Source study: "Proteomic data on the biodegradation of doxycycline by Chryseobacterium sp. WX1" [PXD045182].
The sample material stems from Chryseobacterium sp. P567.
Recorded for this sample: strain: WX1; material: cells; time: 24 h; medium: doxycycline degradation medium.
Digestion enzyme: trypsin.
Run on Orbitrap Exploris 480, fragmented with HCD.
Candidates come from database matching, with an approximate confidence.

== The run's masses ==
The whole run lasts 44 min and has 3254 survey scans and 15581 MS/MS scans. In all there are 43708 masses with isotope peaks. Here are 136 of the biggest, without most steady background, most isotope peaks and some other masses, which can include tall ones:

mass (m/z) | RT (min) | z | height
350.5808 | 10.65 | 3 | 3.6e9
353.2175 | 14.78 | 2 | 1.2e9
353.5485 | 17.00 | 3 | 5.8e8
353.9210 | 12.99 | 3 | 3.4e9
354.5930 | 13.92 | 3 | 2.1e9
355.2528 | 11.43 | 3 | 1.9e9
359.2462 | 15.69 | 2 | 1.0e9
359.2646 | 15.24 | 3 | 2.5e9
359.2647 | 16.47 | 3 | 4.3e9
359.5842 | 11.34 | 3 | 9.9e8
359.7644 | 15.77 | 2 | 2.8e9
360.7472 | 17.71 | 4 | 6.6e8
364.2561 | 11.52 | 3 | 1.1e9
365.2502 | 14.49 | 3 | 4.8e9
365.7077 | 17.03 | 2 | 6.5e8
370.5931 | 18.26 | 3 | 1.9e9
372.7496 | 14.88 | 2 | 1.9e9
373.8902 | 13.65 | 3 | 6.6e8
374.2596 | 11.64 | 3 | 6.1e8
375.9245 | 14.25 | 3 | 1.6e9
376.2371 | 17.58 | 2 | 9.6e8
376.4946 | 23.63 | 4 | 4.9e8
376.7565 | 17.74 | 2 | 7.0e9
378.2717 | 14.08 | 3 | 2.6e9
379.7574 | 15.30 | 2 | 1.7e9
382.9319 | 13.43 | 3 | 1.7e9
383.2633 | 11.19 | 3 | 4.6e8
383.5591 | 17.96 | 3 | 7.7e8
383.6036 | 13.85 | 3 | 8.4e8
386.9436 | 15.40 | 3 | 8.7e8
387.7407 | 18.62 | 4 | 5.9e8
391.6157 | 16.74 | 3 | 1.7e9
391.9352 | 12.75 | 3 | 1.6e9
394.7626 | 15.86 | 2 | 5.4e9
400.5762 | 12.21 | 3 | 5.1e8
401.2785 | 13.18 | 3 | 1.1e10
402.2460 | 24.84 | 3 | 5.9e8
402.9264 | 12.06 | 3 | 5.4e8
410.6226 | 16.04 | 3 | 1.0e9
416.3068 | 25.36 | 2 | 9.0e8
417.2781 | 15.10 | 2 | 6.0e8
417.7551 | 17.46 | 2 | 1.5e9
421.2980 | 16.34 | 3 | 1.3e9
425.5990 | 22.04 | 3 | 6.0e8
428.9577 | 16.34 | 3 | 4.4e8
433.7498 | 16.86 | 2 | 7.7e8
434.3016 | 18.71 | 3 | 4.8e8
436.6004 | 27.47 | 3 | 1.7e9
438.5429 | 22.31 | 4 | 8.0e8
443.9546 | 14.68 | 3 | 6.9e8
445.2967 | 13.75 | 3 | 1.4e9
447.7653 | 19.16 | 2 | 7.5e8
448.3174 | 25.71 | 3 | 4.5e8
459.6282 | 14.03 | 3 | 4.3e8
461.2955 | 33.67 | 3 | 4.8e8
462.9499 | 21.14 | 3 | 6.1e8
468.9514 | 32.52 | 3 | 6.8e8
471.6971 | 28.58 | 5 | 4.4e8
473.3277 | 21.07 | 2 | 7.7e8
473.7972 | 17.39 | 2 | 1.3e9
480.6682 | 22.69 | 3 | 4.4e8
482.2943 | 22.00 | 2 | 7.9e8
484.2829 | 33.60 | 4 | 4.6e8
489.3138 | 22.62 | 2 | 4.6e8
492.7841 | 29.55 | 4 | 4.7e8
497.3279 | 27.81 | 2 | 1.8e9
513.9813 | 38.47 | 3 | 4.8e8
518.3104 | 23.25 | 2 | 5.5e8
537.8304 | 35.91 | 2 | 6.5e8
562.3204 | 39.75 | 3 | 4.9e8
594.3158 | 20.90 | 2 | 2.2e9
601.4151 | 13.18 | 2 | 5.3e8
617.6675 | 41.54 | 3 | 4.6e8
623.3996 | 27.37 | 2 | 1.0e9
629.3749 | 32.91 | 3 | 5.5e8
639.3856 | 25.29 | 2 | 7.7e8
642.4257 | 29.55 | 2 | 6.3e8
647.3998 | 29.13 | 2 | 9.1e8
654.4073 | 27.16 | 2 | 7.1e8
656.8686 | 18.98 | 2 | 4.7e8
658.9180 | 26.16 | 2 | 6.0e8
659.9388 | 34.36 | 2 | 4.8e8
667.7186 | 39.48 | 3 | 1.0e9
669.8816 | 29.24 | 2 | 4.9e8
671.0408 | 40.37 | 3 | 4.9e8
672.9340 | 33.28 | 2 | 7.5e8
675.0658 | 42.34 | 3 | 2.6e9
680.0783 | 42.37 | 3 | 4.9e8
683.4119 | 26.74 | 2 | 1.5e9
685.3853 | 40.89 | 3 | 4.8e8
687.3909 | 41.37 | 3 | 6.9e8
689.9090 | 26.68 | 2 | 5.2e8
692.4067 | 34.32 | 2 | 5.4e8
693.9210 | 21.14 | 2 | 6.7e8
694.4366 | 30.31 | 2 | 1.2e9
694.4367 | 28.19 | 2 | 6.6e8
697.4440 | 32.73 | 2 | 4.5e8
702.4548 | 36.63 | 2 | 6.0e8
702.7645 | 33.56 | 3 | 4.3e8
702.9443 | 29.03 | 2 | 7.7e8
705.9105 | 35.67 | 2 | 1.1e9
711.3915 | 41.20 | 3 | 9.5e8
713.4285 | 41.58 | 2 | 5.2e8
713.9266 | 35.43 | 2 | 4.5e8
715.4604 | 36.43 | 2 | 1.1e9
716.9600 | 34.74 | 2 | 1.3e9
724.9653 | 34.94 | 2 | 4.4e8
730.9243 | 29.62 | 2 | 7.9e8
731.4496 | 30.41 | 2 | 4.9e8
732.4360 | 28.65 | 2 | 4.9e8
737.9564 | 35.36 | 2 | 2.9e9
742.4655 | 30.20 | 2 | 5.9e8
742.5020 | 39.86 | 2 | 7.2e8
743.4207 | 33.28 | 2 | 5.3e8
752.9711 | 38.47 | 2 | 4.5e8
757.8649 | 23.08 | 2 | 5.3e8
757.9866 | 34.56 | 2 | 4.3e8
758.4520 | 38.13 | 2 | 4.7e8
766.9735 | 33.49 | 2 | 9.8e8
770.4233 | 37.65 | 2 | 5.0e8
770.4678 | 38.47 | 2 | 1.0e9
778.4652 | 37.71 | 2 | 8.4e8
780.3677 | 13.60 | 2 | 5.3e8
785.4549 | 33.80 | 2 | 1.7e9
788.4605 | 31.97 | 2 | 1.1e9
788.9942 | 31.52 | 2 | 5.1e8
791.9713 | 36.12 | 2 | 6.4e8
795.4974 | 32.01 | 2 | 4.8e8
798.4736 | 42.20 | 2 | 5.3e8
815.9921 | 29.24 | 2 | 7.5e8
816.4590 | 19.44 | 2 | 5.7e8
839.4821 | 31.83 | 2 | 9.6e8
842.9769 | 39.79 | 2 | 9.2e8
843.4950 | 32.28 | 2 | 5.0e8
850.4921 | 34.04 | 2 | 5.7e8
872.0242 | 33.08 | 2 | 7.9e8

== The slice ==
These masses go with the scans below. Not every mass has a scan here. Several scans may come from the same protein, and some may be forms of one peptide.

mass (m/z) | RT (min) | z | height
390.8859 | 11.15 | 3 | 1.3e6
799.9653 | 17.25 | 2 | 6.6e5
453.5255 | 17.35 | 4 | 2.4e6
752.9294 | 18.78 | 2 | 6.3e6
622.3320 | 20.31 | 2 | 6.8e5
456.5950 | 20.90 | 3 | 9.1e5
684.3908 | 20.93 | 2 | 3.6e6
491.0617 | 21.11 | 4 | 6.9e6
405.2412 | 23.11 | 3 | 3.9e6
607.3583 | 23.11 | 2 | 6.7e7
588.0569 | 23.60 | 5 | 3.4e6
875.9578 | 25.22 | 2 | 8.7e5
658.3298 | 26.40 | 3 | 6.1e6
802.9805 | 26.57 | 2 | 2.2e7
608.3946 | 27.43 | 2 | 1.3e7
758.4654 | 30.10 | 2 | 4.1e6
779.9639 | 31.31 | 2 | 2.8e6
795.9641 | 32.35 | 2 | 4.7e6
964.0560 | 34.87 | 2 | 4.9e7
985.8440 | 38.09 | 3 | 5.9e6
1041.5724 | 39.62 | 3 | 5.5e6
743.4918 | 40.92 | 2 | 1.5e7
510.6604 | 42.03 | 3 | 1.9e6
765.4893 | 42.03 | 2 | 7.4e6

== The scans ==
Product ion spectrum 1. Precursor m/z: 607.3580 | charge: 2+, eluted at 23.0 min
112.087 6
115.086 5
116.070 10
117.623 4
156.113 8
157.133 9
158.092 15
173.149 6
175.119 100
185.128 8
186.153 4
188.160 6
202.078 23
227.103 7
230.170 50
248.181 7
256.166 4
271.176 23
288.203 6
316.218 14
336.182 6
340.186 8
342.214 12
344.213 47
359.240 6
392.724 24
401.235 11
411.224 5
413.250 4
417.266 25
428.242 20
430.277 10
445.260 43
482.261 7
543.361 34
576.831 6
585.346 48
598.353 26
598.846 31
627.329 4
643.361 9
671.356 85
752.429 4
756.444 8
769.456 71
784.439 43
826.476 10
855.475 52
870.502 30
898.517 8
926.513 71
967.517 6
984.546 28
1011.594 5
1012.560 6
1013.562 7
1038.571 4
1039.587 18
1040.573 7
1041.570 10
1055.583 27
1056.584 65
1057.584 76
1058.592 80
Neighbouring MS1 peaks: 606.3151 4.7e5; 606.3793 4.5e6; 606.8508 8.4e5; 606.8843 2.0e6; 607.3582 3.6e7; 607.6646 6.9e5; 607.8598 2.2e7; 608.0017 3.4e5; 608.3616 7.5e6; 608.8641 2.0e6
Top hit: [+229.1629]-NTPEIAAIR
Estimated probability: 99%
Source protein: FMN-binding glutamate synthase family protein (EU348_14945, A0A411DQ19, Chryseobacterium indologenes)
Fragment ions:
ion	m/z
R-NH3 immonium	112.087
int IA-CO	157.133
y1-NH3	158.092
y1	175.119
int IA	185.128
int PE	227.103
tag ion	230.170
int IAA	256.166
y2-NH3	271.176
y2	288.203
a1	316.218
int PEI	340.186
y3-NH3	342.214
b1	344.213
y3	359.240
int PEIA	411.224
y4-NH3	413.250
a2	417.266
y4	430.277
b2	445.260
int PEIAA	482.261
y5	543.361
prec-H2O^2	598.353
prec-NH3^2	598.846
a4	643.361
b4	671.356
y7-NH3	752.429
a5	756.444
y7	769.456
b5	784.439
b6	855.475
y8	870.502
a7	898.517
b7	926.513

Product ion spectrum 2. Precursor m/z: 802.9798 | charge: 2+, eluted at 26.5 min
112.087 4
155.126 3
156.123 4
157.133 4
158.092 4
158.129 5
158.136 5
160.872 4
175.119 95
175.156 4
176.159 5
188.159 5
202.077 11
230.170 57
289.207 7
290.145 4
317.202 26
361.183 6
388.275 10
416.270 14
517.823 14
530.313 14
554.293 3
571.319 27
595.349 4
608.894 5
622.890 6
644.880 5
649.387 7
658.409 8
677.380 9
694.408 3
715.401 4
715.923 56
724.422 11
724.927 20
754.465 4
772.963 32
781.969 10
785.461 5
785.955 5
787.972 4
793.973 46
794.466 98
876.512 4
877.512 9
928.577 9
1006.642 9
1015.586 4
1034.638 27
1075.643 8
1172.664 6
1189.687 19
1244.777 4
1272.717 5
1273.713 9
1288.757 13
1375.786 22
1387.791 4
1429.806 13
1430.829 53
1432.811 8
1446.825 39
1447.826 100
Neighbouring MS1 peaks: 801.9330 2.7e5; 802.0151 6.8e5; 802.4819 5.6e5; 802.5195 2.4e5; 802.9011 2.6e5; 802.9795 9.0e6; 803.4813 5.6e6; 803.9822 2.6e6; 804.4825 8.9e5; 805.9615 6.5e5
Top hit: [+229.1629]-SVNFK[+229.1629]PLADR
Estimated probability: 99%
Source protein: Co-chaperonin GroES (groES, A0A1Z3W4N7, Chryseobacterium indologenes)
Fragment ions:
ion	m/z
R-NH3 immonium	112.087
y1-NH3	158.092
y1	175.119
tag ion	230.170
a1	289.207
y2	290.145
b1	317.202
y3	361.183
a2	388.275
b2	416.270
b5^2	517.823
b3	530.313
y5-NH3	554.293
y5	571.319
y8^2	595.349
b7^2	622.890
y9^2	644.880
a4	649.387
b8^2	658.409
b4	677.380
b9^2	715.923
prec-H2O^2	793.973
prec-NH3^2	794.466
y6	928.577
a5	1006.642
b5	1034.638
y7	1075.643
y8-NH3	1172.664
y8	1189.687
b7	1244.777
y9	1288.757
b9	1430.829

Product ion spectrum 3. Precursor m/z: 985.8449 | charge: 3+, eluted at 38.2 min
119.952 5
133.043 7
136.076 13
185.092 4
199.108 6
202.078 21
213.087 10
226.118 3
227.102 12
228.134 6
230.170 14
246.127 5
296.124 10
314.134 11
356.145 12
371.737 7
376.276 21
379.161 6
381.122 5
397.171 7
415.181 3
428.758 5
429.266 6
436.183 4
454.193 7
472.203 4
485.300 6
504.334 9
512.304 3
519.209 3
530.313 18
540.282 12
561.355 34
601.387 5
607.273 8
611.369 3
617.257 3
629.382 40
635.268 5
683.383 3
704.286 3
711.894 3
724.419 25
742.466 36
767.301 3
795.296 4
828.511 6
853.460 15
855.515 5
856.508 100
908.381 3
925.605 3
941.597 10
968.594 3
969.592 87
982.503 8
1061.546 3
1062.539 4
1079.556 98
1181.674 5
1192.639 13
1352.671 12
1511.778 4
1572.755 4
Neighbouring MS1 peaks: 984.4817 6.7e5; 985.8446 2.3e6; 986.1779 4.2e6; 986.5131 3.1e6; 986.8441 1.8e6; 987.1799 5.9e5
Top hit: [+229.1629]-AGATVLNIPDTTGYC[+57.0215]LPEEYGQK[+229.1629]
Estimated probability: 99%
Source protein: 2-isopropylmalate synthase (EU348_10975, A0A411DMU7, Chryseobacterium indologenes)
Fragment ions:
ion	m/z
C(cam) immonium	133.043
Y immonium	136.076
int PD-CO	185.092
int PE-CO	199.108
int PD	213.087
int PE	227.102
int LN	228.134
tag ion	230.170
int PDT-H2O	296.124
int PDT	314.134
int PEE	356.145
y1	376.276
int GYC[+57.0215]	381.122
int PDTT	415.181
b3	429.266
int PDTTG	472.203
y2	504.334
b4-H2O	512.304
int PEEY	519.209
b4	530.313
y7^2	540.282
y3	561.355
a5	601.387
b5-H2O	611.369
b5	629.382
int PDTTGY	635.268
int PEEYGQ	704.286
y4	724.419
b6	742.466
a7	828.511
y5	853.460
b7	856.508
a8	941.597
b8	969.592
y6	982.503
y7-H2O	1061.546
y7-NH3	1062.539
y7	1079.556
b10	1181.674
y8	1192.639
y9	1352.671
y11	1572.755

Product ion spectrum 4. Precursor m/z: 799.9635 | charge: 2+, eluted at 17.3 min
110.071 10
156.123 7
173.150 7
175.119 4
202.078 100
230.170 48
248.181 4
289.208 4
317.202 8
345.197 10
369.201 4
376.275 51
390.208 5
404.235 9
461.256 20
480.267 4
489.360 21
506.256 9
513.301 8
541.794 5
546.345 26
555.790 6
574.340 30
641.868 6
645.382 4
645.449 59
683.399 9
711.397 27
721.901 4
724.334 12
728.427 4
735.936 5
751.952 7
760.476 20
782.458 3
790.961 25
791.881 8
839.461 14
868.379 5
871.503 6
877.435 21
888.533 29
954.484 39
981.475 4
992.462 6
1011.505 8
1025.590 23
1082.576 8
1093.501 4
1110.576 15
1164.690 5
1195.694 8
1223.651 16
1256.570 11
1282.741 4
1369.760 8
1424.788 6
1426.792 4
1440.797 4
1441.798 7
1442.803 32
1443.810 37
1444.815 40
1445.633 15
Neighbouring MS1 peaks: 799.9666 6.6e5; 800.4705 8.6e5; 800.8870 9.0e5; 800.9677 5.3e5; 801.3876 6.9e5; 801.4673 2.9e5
Top hit: [+229.1629]-SSGIHQDGVIK[+229.1629]
Estimated probability: 99%
Source protein: 2-isopropylmalate synthase (EU348_10975, A0A411DMU7, Chryseobacterium indologenes)
Fragment ions:
ion	m/z
H immonium	110.071
tag ion	230.170
a1	289.208
b1	317.202
y1	376.275
b2	404.235
b3	461.256
y2	489.360
b8^2	506.256
y7^2	513.301
a4	546.345
b9^2	555.790
b4	574.340
y10^2	641.868
y4	645.449
a5	683.399
b5	711.397
y5	760.476
prec-H2O^2	790.961
b6	839.461
y6-NH3	871.503
y6	888.533
b7	954.484
b8	1011.505
y7	1025.590
a9	1082.576
b9	1110.576
y9	1195.694
b10	1223.651
y10	1282.741

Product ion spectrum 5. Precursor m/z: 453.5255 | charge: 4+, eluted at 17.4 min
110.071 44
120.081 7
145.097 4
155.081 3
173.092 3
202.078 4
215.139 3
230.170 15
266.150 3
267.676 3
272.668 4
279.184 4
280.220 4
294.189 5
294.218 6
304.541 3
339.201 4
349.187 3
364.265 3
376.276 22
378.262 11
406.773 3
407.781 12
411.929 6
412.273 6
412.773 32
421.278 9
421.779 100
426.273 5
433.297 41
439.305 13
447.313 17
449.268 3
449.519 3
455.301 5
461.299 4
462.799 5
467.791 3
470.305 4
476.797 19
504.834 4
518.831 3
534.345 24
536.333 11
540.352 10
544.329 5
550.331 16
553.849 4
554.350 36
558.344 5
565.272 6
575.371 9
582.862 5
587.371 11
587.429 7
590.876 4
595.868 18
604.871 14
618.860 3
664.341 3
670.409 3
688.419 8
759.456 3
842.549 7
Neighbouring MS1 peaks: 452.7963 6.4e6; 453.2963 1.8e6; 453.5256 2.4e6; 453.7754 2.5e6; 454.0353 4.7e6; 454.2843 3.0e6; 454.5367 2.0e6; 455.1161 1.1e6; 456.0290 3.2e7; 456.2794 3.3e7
Top hit: [+229.1629]-K[+229.1629]TYTFHQAK[+229.1629]
Estimated probability: 99%
Source protein: Propionyl-CoA synthetase (prpE, A0A411DN80, Chryseobacterium indologenes)
Fragment ions:
ion	m/z
H immonium	110.071
F immonium	120.081
tag ion	230.170
b1^2	294.218
y1	376.276
b3^2	426.273
y2	447.313
prec-NH3^4	449.268
prec-NH3^4 isotope	449.519
b4-H2O^2	467.791
b4^2	476.797
b5^2	550.331
y3-NH3	558.344
y3	575.371
b1	587.429
b6^2	618.860

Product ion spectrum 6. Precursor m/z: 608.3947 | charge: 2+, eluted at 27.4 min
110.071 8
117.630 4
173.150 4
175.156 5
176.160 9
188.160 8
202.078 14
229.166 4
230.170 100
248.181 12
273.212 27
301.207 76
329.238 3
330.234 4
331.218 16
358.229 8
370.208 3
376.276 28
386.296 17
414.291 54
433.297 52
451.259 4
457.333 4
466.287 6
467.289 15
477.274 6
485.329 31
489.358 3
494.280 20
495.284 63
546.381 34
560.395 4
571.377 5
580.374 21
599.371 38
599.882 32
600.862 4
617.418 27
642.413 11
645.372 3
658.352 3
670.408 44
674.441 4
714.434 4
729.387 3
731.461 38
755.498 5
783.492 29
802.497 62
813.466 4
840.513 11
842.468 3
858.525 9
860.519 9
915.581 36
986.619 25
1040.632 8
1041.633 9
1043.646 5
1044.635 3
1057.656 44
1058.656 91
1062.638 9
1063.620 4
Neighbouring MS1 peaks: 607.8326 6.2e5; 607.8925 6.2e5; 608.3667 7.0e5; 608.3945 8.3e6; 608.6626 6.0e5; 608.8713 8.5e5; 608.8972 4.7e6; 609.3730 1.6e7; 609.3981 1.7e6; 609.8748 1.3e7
Top hit: [+229.1629]-AIANALGK[+229.1629]
Estimated probability: 99%
Source protein: AAA family ATPase (EU348_08175, A0A411DLA8, Chryseobacterium indologenes)
Fragment ions:
ion	m/z
tag ion	230.170
a1	273.212
b1	301.207
int IANA	370.208
y1	376.276
a2	386.296
b2	414.291
y2	433.297
a3	457.333
b3	485.329
y3	546.381
a4	571.377
b4	599.371
prec-NH3^2	599.882
y4	617.418
a5	642.413
b5	670.408
y5-NH3	714.434
y5	731.461
a6	755.498
b6	783.492
y6	802.497
b7	840.513
y7	915.581

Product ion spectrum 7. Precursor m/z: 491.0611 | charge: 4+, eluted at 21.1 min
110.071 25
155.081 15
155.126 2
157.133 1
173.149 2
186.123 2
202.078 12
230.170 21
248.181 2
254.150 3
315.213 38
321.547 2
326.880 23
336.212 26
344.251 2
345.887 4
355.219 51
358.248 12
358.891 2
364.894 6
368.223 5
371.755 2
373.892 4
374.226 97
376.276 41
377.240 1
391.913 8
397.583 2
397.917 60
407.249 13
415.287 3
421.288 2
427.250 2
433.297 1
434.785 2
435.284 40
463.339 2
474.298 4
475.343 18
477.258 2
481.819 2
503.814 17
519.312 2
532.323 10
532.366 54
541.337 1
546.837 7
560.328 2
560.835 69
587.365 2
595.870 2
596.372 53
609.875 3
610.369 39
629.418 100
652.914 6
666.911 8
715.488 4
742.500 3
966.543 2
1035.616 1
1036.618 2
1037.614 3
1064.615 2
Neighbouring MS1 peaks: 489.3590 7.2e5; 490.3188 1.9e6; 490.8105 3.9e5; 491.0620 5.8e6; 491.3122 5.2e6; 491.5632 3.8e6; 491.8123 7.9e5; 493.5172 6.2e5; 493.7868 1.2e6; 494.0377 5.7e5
Top hit: [+229.1629]-GAK[+229.1629]PGHGGVLPGVK[+229.1629]
Estimated probability: 99%
Source protein: FMN-binding glutamate synthase family protein (EU348_14945, A0A411DQ19, Chryseobacterium indologenes)
Fragment ions:
ion	m/z
H immonium	110.071
int PG	155.081
tag ion	230.170
int PGV	254.150
y4^2	315.213
b6^3	336.212
b7^3	355.219
b3^2	358.248
y9^3	364.894
y5^2	371.755
b8^3	374.226
y1	376.276
b9^3	407.249
y6^2	421.288
b5^2	435.284
y2	475.343
b6^2	503.814
b7^2	532.323
y3	532.366
y9^2	546.837
b8^2	560.835
b9^2	610.369
y4	629.418
b10^2	666.911
b3	715.488
y5	742.500

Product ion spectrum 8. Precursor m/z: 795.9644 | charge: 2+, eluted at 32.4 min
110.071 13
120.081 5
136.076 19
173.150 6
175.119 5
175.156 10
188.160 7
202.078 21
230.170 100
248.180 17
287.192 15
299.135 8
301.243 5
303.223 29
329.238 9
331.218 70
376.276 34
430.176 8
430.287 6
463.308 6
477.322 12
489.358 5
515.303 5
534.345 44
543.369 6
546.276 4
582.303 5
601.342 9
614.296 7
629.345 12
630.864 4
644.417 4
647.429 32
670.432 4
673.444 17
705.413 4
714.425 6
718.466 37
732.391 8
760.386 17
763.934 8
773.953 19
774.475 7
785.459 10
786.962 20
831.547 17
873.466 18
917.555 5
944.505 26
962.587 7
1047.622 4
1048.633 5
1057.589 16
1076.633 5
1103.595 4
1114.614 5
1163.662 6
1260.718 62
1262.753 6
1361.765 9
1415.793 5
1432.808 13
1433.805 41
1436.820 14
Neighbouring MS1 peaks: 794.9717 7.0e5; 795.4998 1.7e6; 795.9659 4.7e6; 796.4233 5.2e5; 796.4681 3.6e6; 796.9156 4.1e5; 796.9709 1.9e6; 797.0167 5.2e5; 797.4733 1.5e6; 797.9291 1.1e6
Top hit: [+229.1629]-TPSNMLALGTK[+229.1629]
Estimated probability: 99%
Source protein: Thioredoxin family protein (EU348_06035, A0A411DK74, Chryseobacterium indologenes)
Fragment ions:
ion	m/z
tag ion	230.170
int PSN	299.135
a1	303.223
b1	331.218
y1	376.276
int PSNM	430.176
y2	477.322
b3	515.303
y3	534.345
int PSNMLA	614.296
b4	629.345
y10^2	630.864
y4	647.429
y5	718.466
a5	732.391
b5	760.386
prec-H2O^2	786.962
y6	831.547
b6	873.466
b7	944.505
y7	962.587
b8	1057.589
y8	1076.633
b9	1114.614
y9	1163.662
y10	1260.718

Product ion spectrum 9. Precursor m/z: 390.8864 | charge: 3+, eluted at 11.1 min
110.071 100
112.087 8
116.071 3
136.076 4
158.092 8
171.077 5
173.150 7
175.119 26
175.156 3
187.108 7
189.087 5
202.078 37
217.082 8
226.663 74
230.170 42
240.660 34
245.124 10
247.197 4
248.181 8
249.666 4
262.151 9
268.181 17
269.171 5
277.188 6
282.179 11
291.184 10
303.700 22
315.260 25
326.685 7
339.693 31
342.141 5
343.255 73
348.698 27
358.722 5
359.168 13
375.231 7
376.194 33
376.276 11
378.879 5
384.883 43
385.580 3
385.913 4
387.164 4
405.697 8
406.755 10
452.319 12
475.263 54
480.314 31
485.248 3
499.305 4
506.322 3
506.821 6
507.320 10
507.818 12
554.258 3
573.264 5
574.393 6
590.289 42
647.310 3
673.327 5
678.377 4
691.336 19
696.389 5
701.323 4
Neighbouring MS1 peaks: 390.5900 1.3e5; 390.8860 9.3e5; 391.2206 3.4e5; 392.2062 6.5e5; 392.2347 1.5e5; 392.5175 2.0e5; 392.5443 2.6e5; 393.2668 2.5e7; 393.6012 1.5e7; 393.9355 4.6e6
Top hit: [+229.1629]-LHTDVNSR
Estimated probability: 99%
Source protein: 2-isopropylmalate synthase (EU348_10975, A0A411DMU7, Chryseobacterium indologenes)
Fragment ions:
ion	m/z
H immonium	110.071
R-NH3 immonium	112.087
y1-NH3	158.092
y1	175.119
int TD-CO	189.087
int TD	217.082
tag ion	230.170
b2^2	240.660
y2-NH3	245.124
y2	262.151
b3-H2O^2	282.179
b3^2	291.184
a1	315.260
b4-H2O^2	339.693
b1	343.255
b4^2	348.698
y3-NH3	359.168
y3	376.194
prec-H2O^3	384.883
y7-H2O^2	405.697
a2	452.319
y4	475.263
b2	480.314
y5-NH3	573.264
y5	590.289
y6-H2O	673.327
b4-H2O	678.377
y6	691.336
b4	696.389

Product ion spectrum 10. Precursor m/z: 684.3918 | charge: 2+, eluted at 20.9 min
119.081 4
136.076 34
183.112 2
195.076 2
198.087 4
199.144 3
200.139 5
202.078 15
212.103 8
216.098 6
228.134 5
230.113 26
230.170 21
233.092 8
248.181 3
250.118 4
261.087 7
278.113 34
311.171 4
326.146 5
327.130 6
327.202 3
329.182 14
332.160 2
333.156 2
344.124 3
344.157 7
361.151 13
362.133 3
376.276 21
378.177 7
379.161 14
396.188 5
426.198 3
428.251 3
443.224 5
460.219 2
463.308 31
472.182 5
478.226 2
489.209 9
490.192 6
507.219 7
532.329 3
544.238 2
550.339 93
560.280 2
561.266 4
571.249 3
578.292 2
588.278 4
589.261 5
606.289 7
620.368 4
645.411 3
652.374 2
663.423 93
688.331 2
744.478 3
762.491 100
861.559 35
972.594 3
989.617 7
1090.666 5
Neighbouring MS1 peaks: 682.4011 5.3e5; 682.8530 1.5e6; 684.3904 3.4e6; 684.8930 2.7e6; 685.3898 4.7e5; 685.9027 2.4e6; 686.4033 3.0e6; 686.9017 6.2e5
Top hit: YNTQVVISSK[+229.1629]
Estimated probability: 99%
Source protein: Acyl-CoA thioesterase (EU348_12725, A0A411DNP9, Chryseobacterium indologenes)
Fragment ions:
ion	m/z
Y immonium	136.076
int NT-H2O	198.087
int VV	199.144
int QV-CO	200.139
int TQ-H2O	212.103
int NT	216.098
int QV	228.134
int TQ	230.113
tag ion	230.170
a2	250.118
b2-NH3	261.087
b2	278.113
int TQV-H2O	311.171
int NTQ-H2O	326.146
int QVV	327.202
int TQV	329.182
int NTQ	344.157
b3-H2O	361.151
b3-NH3	362.133
y1	376.276
b3	379.161
int TQVV	428.251
int NTQV	443.224
y2	463.308
b4-H2O	489.209
b4-NH3	490.192
b4	507.219
y3-H2O	532.329
y3	550.339
a5	578.292
b5-H2O	588.278
b5-NH3	589.261
b5	606.289
y4-H2O	645.411
y4	663.423
b6-NH3	688.331
y5-H2O	744.478
y5	762.491
y6	861.559
y7-NH3	972.594
y7	989.617
y8	1090.666

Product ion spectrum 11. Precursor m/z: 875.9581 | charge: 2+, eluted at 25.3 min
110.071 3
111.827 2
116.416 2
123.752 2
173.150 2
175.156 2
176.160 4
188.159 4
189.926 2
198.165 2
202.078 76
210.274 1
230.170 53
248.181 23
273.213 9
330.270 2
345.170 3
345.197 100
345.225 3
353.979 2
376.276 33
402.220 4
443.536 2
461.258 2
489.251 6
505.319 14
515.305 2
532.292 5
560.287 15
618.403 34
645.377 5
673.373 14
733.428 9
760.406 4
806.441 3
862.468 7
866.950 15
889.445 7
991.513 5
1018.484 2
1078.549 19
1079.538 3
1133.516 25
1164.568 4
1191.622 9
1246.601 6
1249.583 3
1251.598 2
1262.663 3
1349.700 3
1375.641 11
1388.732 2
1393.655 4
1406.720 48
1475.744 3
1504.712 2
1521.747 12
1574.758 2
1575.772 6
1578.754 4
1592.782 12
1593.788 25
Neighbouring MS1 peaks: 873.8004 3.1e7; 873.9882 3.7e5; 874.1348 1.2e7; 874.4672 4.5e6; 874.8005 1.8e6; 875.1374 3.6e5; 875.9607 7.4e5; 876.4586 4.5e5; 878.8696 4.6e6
Top hit: [+229.1629]-N[+0.9840]GSAISEEDIEK[+229.1629]
Estimated probability: 99%
Source protein: Propionyl-CoA synthetase (prpE, A0A411DN80, Chryseobacterium indologenes)
Fragment ions:
ion	m/z
tag ion	230.170
b1	345.197
y1	376.276
b2	402.220
a3	461.258
b3	489.251
y2	505.319
a4	532.292
b4	560.287
y3	618.403
a5	645.377
b5	673.373
y4	733.428
b6	760.406
y5	862.468
prec-H2O^2	866.950
b7	889.445
y6	991.513
b8	1018.484
y7	1078.549
b9	1133.516
y8	1191.622
b10	1246.601
y9	1262.663
y10	1349.700
b11	1375.641
y11	1406.720

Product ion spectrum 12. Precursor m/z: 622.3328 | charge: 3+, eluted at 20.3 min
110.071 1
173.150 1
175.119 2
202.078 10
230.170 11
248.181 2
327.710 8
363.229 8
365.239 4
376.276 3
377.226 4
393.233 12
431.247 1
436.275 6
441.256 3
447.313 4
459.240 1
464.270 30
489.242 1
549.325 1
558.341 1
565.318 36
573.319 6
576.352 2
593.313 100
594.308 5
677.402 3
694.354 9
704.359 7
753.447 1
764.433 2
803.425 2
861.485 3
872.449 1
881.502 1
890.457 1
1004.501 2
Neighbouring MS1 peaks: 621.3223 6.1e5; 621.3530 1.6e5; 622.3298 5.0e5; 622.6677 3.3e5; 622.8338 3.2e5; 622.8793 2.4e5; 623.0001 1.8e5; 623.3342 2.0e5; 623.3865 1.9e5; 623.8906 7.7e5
Top hit: [+229.1629]-NASAMVSNPSTEAK[+229.1629]
Estimated probability: 90%
Source protein: Methylmalonyl Co-A mutase-associated GTPase MeaB (meaB, A0A411DP42, Chryseobacterium indologenes)
Fragment ions:
ion	m/z
tag ion	230.170
y1	376.276
y6^2	431.247
y2	447.313
y3-H2O	558.341
b4	573.319
y3	576.352
y4	677.402
b5	704.359
y5	764.433
b6	803.425
y6	861.485
b7-H2O	872.449
b7	890.457
b8	1004.501

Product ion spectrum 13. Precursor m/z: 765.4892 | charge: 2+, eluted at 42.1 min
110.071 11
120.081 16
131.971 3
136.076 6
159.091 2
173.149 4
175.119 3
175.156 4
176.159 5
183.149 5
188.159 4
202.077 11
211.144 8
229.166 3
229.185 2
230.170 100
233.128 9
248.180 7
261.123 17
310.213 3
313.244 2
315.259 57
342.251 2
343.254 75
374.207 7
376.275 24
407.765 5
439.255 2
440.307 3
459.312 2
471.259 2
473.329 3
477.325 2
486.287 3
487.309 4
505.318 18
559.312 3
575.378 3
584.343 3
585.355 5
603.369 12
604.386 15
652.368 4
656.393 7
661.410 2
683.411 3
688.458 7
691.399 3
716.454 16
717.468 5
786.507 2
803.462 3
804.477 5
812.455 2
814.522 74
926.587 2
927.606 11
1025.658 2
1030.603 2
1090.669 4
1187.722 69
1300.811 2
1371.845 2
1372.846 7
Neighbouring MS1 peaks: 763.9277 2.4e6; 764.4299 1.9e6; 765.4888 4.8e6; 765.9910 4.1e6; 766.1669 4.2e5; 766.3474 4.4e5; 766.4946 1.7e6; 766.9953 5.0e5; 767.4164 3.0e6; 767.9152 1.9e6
Top hit: [+229.1629]-IPYLPLVEK[+229.1629]
Estimated probability: 99%
Source protein: Propionyl-CoA synthetase (prpE, A0A411DN80, Chryseobacterium indologenes)
Fragment ions:
ion	m/z
Y immonium	136.076
int LP-CO	183.149
int LP	211.144
tag ion	230.170
int PY-CO	233.128
int PY	261.123
int PLV	310.213
a1	315.259
b1	343.254
int PYL	374.207
y1	376.275
y5^2	407.765
int PLVE	439.255
b2	440.307
int PYLP	471.259
y2-H2O	487.309
y2	505.318
a3	575.378
int PYLPL	584.343
b3-H2O	585.355
b3	603.369
y3	604.386
int PYLPLV	683.411
a4	688.458
b4	716.454
y4	717.468
y5	814.522
b6	926.587
y6	927.606
b7	1025.658
y7	1090.669
y8	1187.722

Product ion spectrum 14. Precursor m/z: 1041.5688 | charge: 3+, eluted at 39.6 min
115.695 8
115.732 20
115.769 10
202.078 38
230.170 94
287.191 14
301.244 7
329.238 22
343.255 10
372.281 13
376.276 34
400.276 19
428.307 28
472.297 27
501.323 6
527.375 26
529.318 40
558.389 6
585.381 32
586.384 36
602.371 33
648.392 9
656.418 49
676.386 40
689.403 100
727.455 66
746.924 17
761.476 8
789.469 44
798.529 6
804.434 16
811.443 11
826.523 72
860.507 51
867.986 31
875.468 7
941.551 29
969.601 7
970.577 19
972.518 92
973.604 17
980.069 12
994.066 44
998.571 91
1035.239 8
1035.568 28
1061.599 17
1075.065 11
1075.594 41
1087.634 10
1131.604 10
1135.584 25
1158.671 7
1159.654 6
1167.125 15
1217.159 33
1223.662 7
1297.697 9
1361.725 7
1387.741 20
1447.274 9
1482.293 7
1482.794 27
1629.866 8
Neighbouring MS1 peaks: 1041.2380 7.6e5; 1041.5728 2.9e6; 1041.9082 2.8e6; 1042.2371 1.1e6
Top hit: [+229.1629]-GIEFIAINANDIEK[+229.1629]YPADSPEK[+229.1629] at M+1
Estimated probability: 99%
Source protein: Thioredoxin family protein (EU348_06035, A0A411DK74, Chryseobacterium indologenes)
Fragment ions:
ion	m/z
tag ion	230.170
b1	287.191
a2	372.281
y1	376.276
b2	400.276
a3	501.323
b3	529.318
y3	602.371
a4	648.392
b4	676.386
y4	689.403
y9^2	746.924
a5	761.476
b5	789.469
y5	804.434
y10^2	811.443
b6	860.507
y11^2	867.986
y6	875.468
y7	972.518
b14^2	994.066
prec-H2O^3	1035.239
prec-NH3^3	1035.568
y15^2	1075.065
b15^2	1075.594
b8	1087.634
y16^2	1131.604
y8	1135.584
b9	1158.671
y17^2	1167.125
b18^2	1217.159
y18^2	1223.662
y20^2	1361.725
b11	1387.741
b13	1629.866

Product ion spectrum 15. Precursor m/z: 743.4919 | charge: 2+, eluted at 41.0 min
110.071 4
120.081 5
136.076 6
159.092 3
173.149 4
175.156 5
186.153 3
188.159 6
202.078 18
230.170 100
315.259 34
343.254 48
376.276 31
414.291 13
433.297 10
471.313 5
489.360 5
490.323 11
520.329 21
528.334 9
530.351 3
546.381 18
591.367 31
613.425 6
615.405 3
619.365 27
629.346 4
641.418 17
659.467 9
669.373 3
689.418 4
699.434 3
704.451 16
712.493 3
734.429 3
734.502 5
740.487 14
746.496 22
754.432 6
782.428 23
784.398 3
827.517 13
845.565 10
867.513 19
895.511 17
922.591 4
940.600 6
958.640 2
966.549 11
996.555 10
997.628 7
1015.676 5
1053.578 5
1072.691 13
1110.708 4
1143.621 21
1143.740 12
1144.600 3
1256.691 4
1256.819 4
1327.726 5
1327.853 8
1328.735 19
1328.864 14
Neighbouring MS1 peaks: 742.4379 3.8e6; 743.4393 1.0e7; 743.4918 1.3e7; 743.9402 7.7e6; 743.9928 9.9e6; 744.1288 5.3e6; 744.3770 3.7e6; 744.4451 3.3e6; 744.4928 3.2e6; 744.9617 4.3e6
Top hit: [+229.1629]-LAGGLVSLGLK[+229.1629]
Estimated probability: 99%
Source protein: Propionyl-CoA synthetase (prpE, A0A411DN80, Chryseobacterium indologenes)
Fragment ions:
ion	m/z
tag ion	230.170
a1	315.259
b1	343.254
y1	376.276
b2	414.291
b3	471.313
y2	489.360
b4	528.334
y3	546.381
a5	613.425
b5	641.418
y4	659.467
a6	712.493
b6	740.487
y5	746.496
b7	827.517
y6	845.565
b8-H2O	922.591
b8	940.600
b9	997.628
y8	1015.676
y9	1072.691
b10	1110.708

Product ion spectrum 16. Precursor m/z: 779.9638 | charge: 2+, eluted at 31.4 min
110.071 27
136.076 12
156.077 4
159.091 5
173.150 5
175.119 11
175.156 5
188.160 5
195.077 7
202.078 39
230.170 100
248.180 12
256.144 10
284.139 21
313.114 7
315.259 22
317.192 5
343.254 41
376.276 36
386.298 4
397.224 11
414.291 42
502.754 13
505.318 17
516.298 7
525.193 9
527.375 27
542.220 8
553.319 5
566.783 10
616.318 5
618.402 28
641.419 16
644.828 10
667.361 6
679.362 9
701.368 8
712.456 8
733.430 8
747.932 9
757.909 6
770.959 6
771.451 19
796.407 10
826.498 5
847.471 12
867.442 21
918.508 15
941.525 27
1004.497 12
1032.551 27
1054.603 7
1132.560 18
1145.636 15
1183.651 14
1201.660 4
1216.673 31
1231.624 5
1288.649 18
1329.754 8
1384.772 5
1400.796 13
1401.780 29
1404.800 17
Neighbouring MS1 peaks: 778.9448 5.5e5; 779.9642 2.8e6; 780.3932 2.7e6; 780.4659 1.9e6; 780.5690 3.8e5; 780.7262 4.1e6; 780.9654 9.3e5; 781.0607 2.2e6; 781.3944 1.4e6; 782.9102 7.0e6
Top hit: [+229.1629]-IAINANDIEK[+229.1629]
Estimated probability: 99%
Source protein: Thioredoxin family protein (EU348_06035, A0A411DK74, Chryseobacterium indologenes)
Fragment ions:
ion	m/z
tag ion	230.170
a1	315.259
b1	343.254
y1	376.276
a2	386.298
b2	414.291
y2	505.318
b3	527.375
y3	618.402
b4	641.419
b5	712.456
y4	733.430
prec-H2O^2	770.959
prec-NH3^2	771.451
b6	826.498
y5	847.471
y6	918.508
b7	941.525
y7	1032.551
b8	1054.603
y8	1145.636
b9	1183.651
y9	1216.673

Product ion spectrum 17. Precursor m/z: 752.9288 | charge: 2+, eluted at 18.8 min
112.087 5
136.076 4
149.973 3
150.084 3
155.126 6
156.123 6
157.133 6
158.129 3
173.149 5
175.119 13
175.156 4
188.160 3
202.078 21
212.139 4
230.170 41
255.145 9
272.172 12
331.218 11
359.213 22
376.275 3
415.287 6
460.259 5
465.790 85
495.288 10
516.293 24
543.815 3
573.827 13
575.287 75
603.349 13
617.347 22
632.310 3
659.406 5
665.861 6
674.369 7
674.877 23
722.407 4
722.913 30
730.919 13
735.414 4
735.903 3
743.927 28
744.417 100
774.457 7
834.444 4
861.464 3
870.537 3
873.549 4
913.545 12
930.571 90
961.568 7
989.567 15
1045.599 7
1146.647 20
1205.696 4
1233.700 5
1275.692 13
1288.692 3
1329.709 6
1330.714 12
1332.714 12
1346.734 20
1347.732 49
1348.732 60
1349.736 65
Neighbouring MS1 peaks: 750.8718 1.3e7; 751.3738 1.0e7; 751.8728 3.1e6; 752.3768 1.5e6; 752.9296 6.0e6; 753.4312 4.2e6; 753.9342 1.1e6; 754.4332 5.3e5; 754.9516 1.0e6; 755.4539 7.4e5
Top hit: [+229.1629]-ETDGK[+229.1629]PFPR
Estimated probability: 99%
Source protein: FMN-binding glutamate synthase family protein (EU348_14945, A0A411DQ19, Chryseobacterium indologenes)
Fragment ions:
ion	m/z
R-NH3 immonium	112.087
y1	175.119
tag ion	230.170
y2-NH3	255.145
y2	272.172
a1	331.218
b1	359.213
int GK[+229.1629]	415.287
b2	460.259
y6^2	465.790
b5^2	495.288
y4	516.293
b6^2	543.815
y8^2	573.827
b3	575.287
b7^2	617.347
b4	632.310
int GK[+229.1629]PF	659.406
prec-H2O^2	743.927
prec-NH3^2	744.417
y5	873.549
y6-NH3	913.545
y6	930.571
a5	961.568
b5	989.567
y7	1045.599
y8	1146.647

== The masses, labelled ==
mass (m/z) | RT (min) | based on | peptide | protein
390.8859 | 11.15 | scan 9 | [+229.1629]-LHTDVNSR | 2-isopropylmalate synthase (A0A411DMU7)
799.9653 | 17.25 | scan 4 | [+229.1629]-SSGIHQDGVIK[+229.1629] | 2-isopropylmalate synthase (A0A411DMU7)
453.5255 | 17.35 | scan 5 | [+229.1629]-K[+229.1629]TYTFHQAK[+229.1629] | prpE
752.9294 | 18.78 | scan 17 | [+229.1629]-ETDGK[+229.1629]PFPR | FMN-binding glutamate synthase family protein (A0A411DQ19)
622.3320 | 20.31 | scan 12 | [+229.1629]-NASAMVSNPSTEAK[+229.1629] | meaB
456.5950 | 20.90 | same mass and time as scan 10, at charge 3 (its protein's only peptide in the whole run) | YNTQVVISSK[+229.1629] | Acyl-CoA thioesterase (A0A411DNP9) (rests on one peptide)
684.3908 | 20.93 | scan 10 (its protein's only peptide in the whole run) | YNTQVVISSK[+229.1629] | Acyl-CoA thioesterase (A0A411DNP9) (rests on one peptide)
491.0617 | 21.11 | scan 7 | [+229.1629]-GAK[+229.1629]PGHGGVLPGVK[+229.1629] | FMN-binding glutamate synthase family protein (A0A411DQ19)
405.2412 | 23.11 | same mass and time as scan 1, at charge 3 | [+229.1629]-NTPEIAAIR | FMN-binding glutamate synthase family protein (A0A411DQ19)
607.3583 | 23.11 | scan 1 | [+229.1629]-NTPEIAAIR | FMN-binding glutamate synthase family protein (A0A411DQ19)
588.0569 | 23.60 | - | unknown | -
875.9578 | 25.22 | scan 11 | [+229.1629]-N[+0.9840]GSAISEEDIEK[+229.1629] | prpE
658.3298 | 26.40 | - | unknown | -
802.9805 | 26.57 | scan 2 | [+229.1629]-SVNFK[+229.1629]PLADR | groES
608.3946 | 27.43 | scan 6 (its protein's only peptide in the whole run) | [+229.1629]-AIANALGK[+229.1629] | AAA family ATPase (A0A411DLA8) (rests on one peptide)
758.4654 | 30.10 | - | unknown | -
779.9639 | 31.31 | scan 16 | [+229.1629]-IAINANDIEK[+229.1629] | Thioredoxin family protein (A0A411DK74)
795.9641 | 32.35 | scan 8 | [+229.1629]-TPSNMLALGTK[+229.1629] | Thioredoxin family protein (A0A411DK74)
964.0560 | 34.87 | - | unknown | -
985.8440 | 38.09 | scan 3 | [+229.1629]-AGATVLNIPDTTGYC[+57.0215]LPEEYGQK[+229.1629] | 2-isopropylmalate synthase (A0A411DMU7)
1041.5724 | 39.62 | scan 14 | [+229.1629]-GIEFIAINANDIEK[+229.1629]YPADSPEK[+229.1629] at M+1 | Thioredoxin family protein (A0A411DK74)
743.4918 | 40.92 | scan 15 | [+229.1629]-LAGGLVSLGLK[+229.1629] | prpE
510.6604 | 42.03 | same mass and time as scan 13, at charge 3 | [+229.1629]-IPYLPLVEK[+229.1629] | prpE
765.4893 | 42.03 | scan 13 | [+229.1629]-IPYLPLVEK[+229.1629] | prpE

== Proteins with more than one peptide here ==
- Scans 1, 7 and 17: 3 peptides of FMN-binding glutamate synthase family protein (EU348_14945, A0A411DQ19, Chryseobacterium indologenes). These scans cover residues 80-88 and 241-263 of its 505 residues.
- Scans 3, 4 and 9: 3 peptides of 2-isopropylmalate synthase (EU348_10975, A0A411DMU7, Chryseobacterium indologenes). These scans cover residues 162-184, 257-264 and 296-306 of its 387 residues.
- Scans 5, 11, 13 and 15: 4 peptides of Propionyl-CoA synthetase (prpE, A0A411DN80, Chryseobacterium indologenes). These scans cover residues 83-91, 97-107, 173-181 and 546-557 of its 628 residues.
- Scans 8, 14 and 16: 3 peptides of Thioredoxin family protein (EU348_06035, A0A411DK74, Chryseobacterium indologenes). These scans cover residues 3-13 and 70-91 of its 184 residues.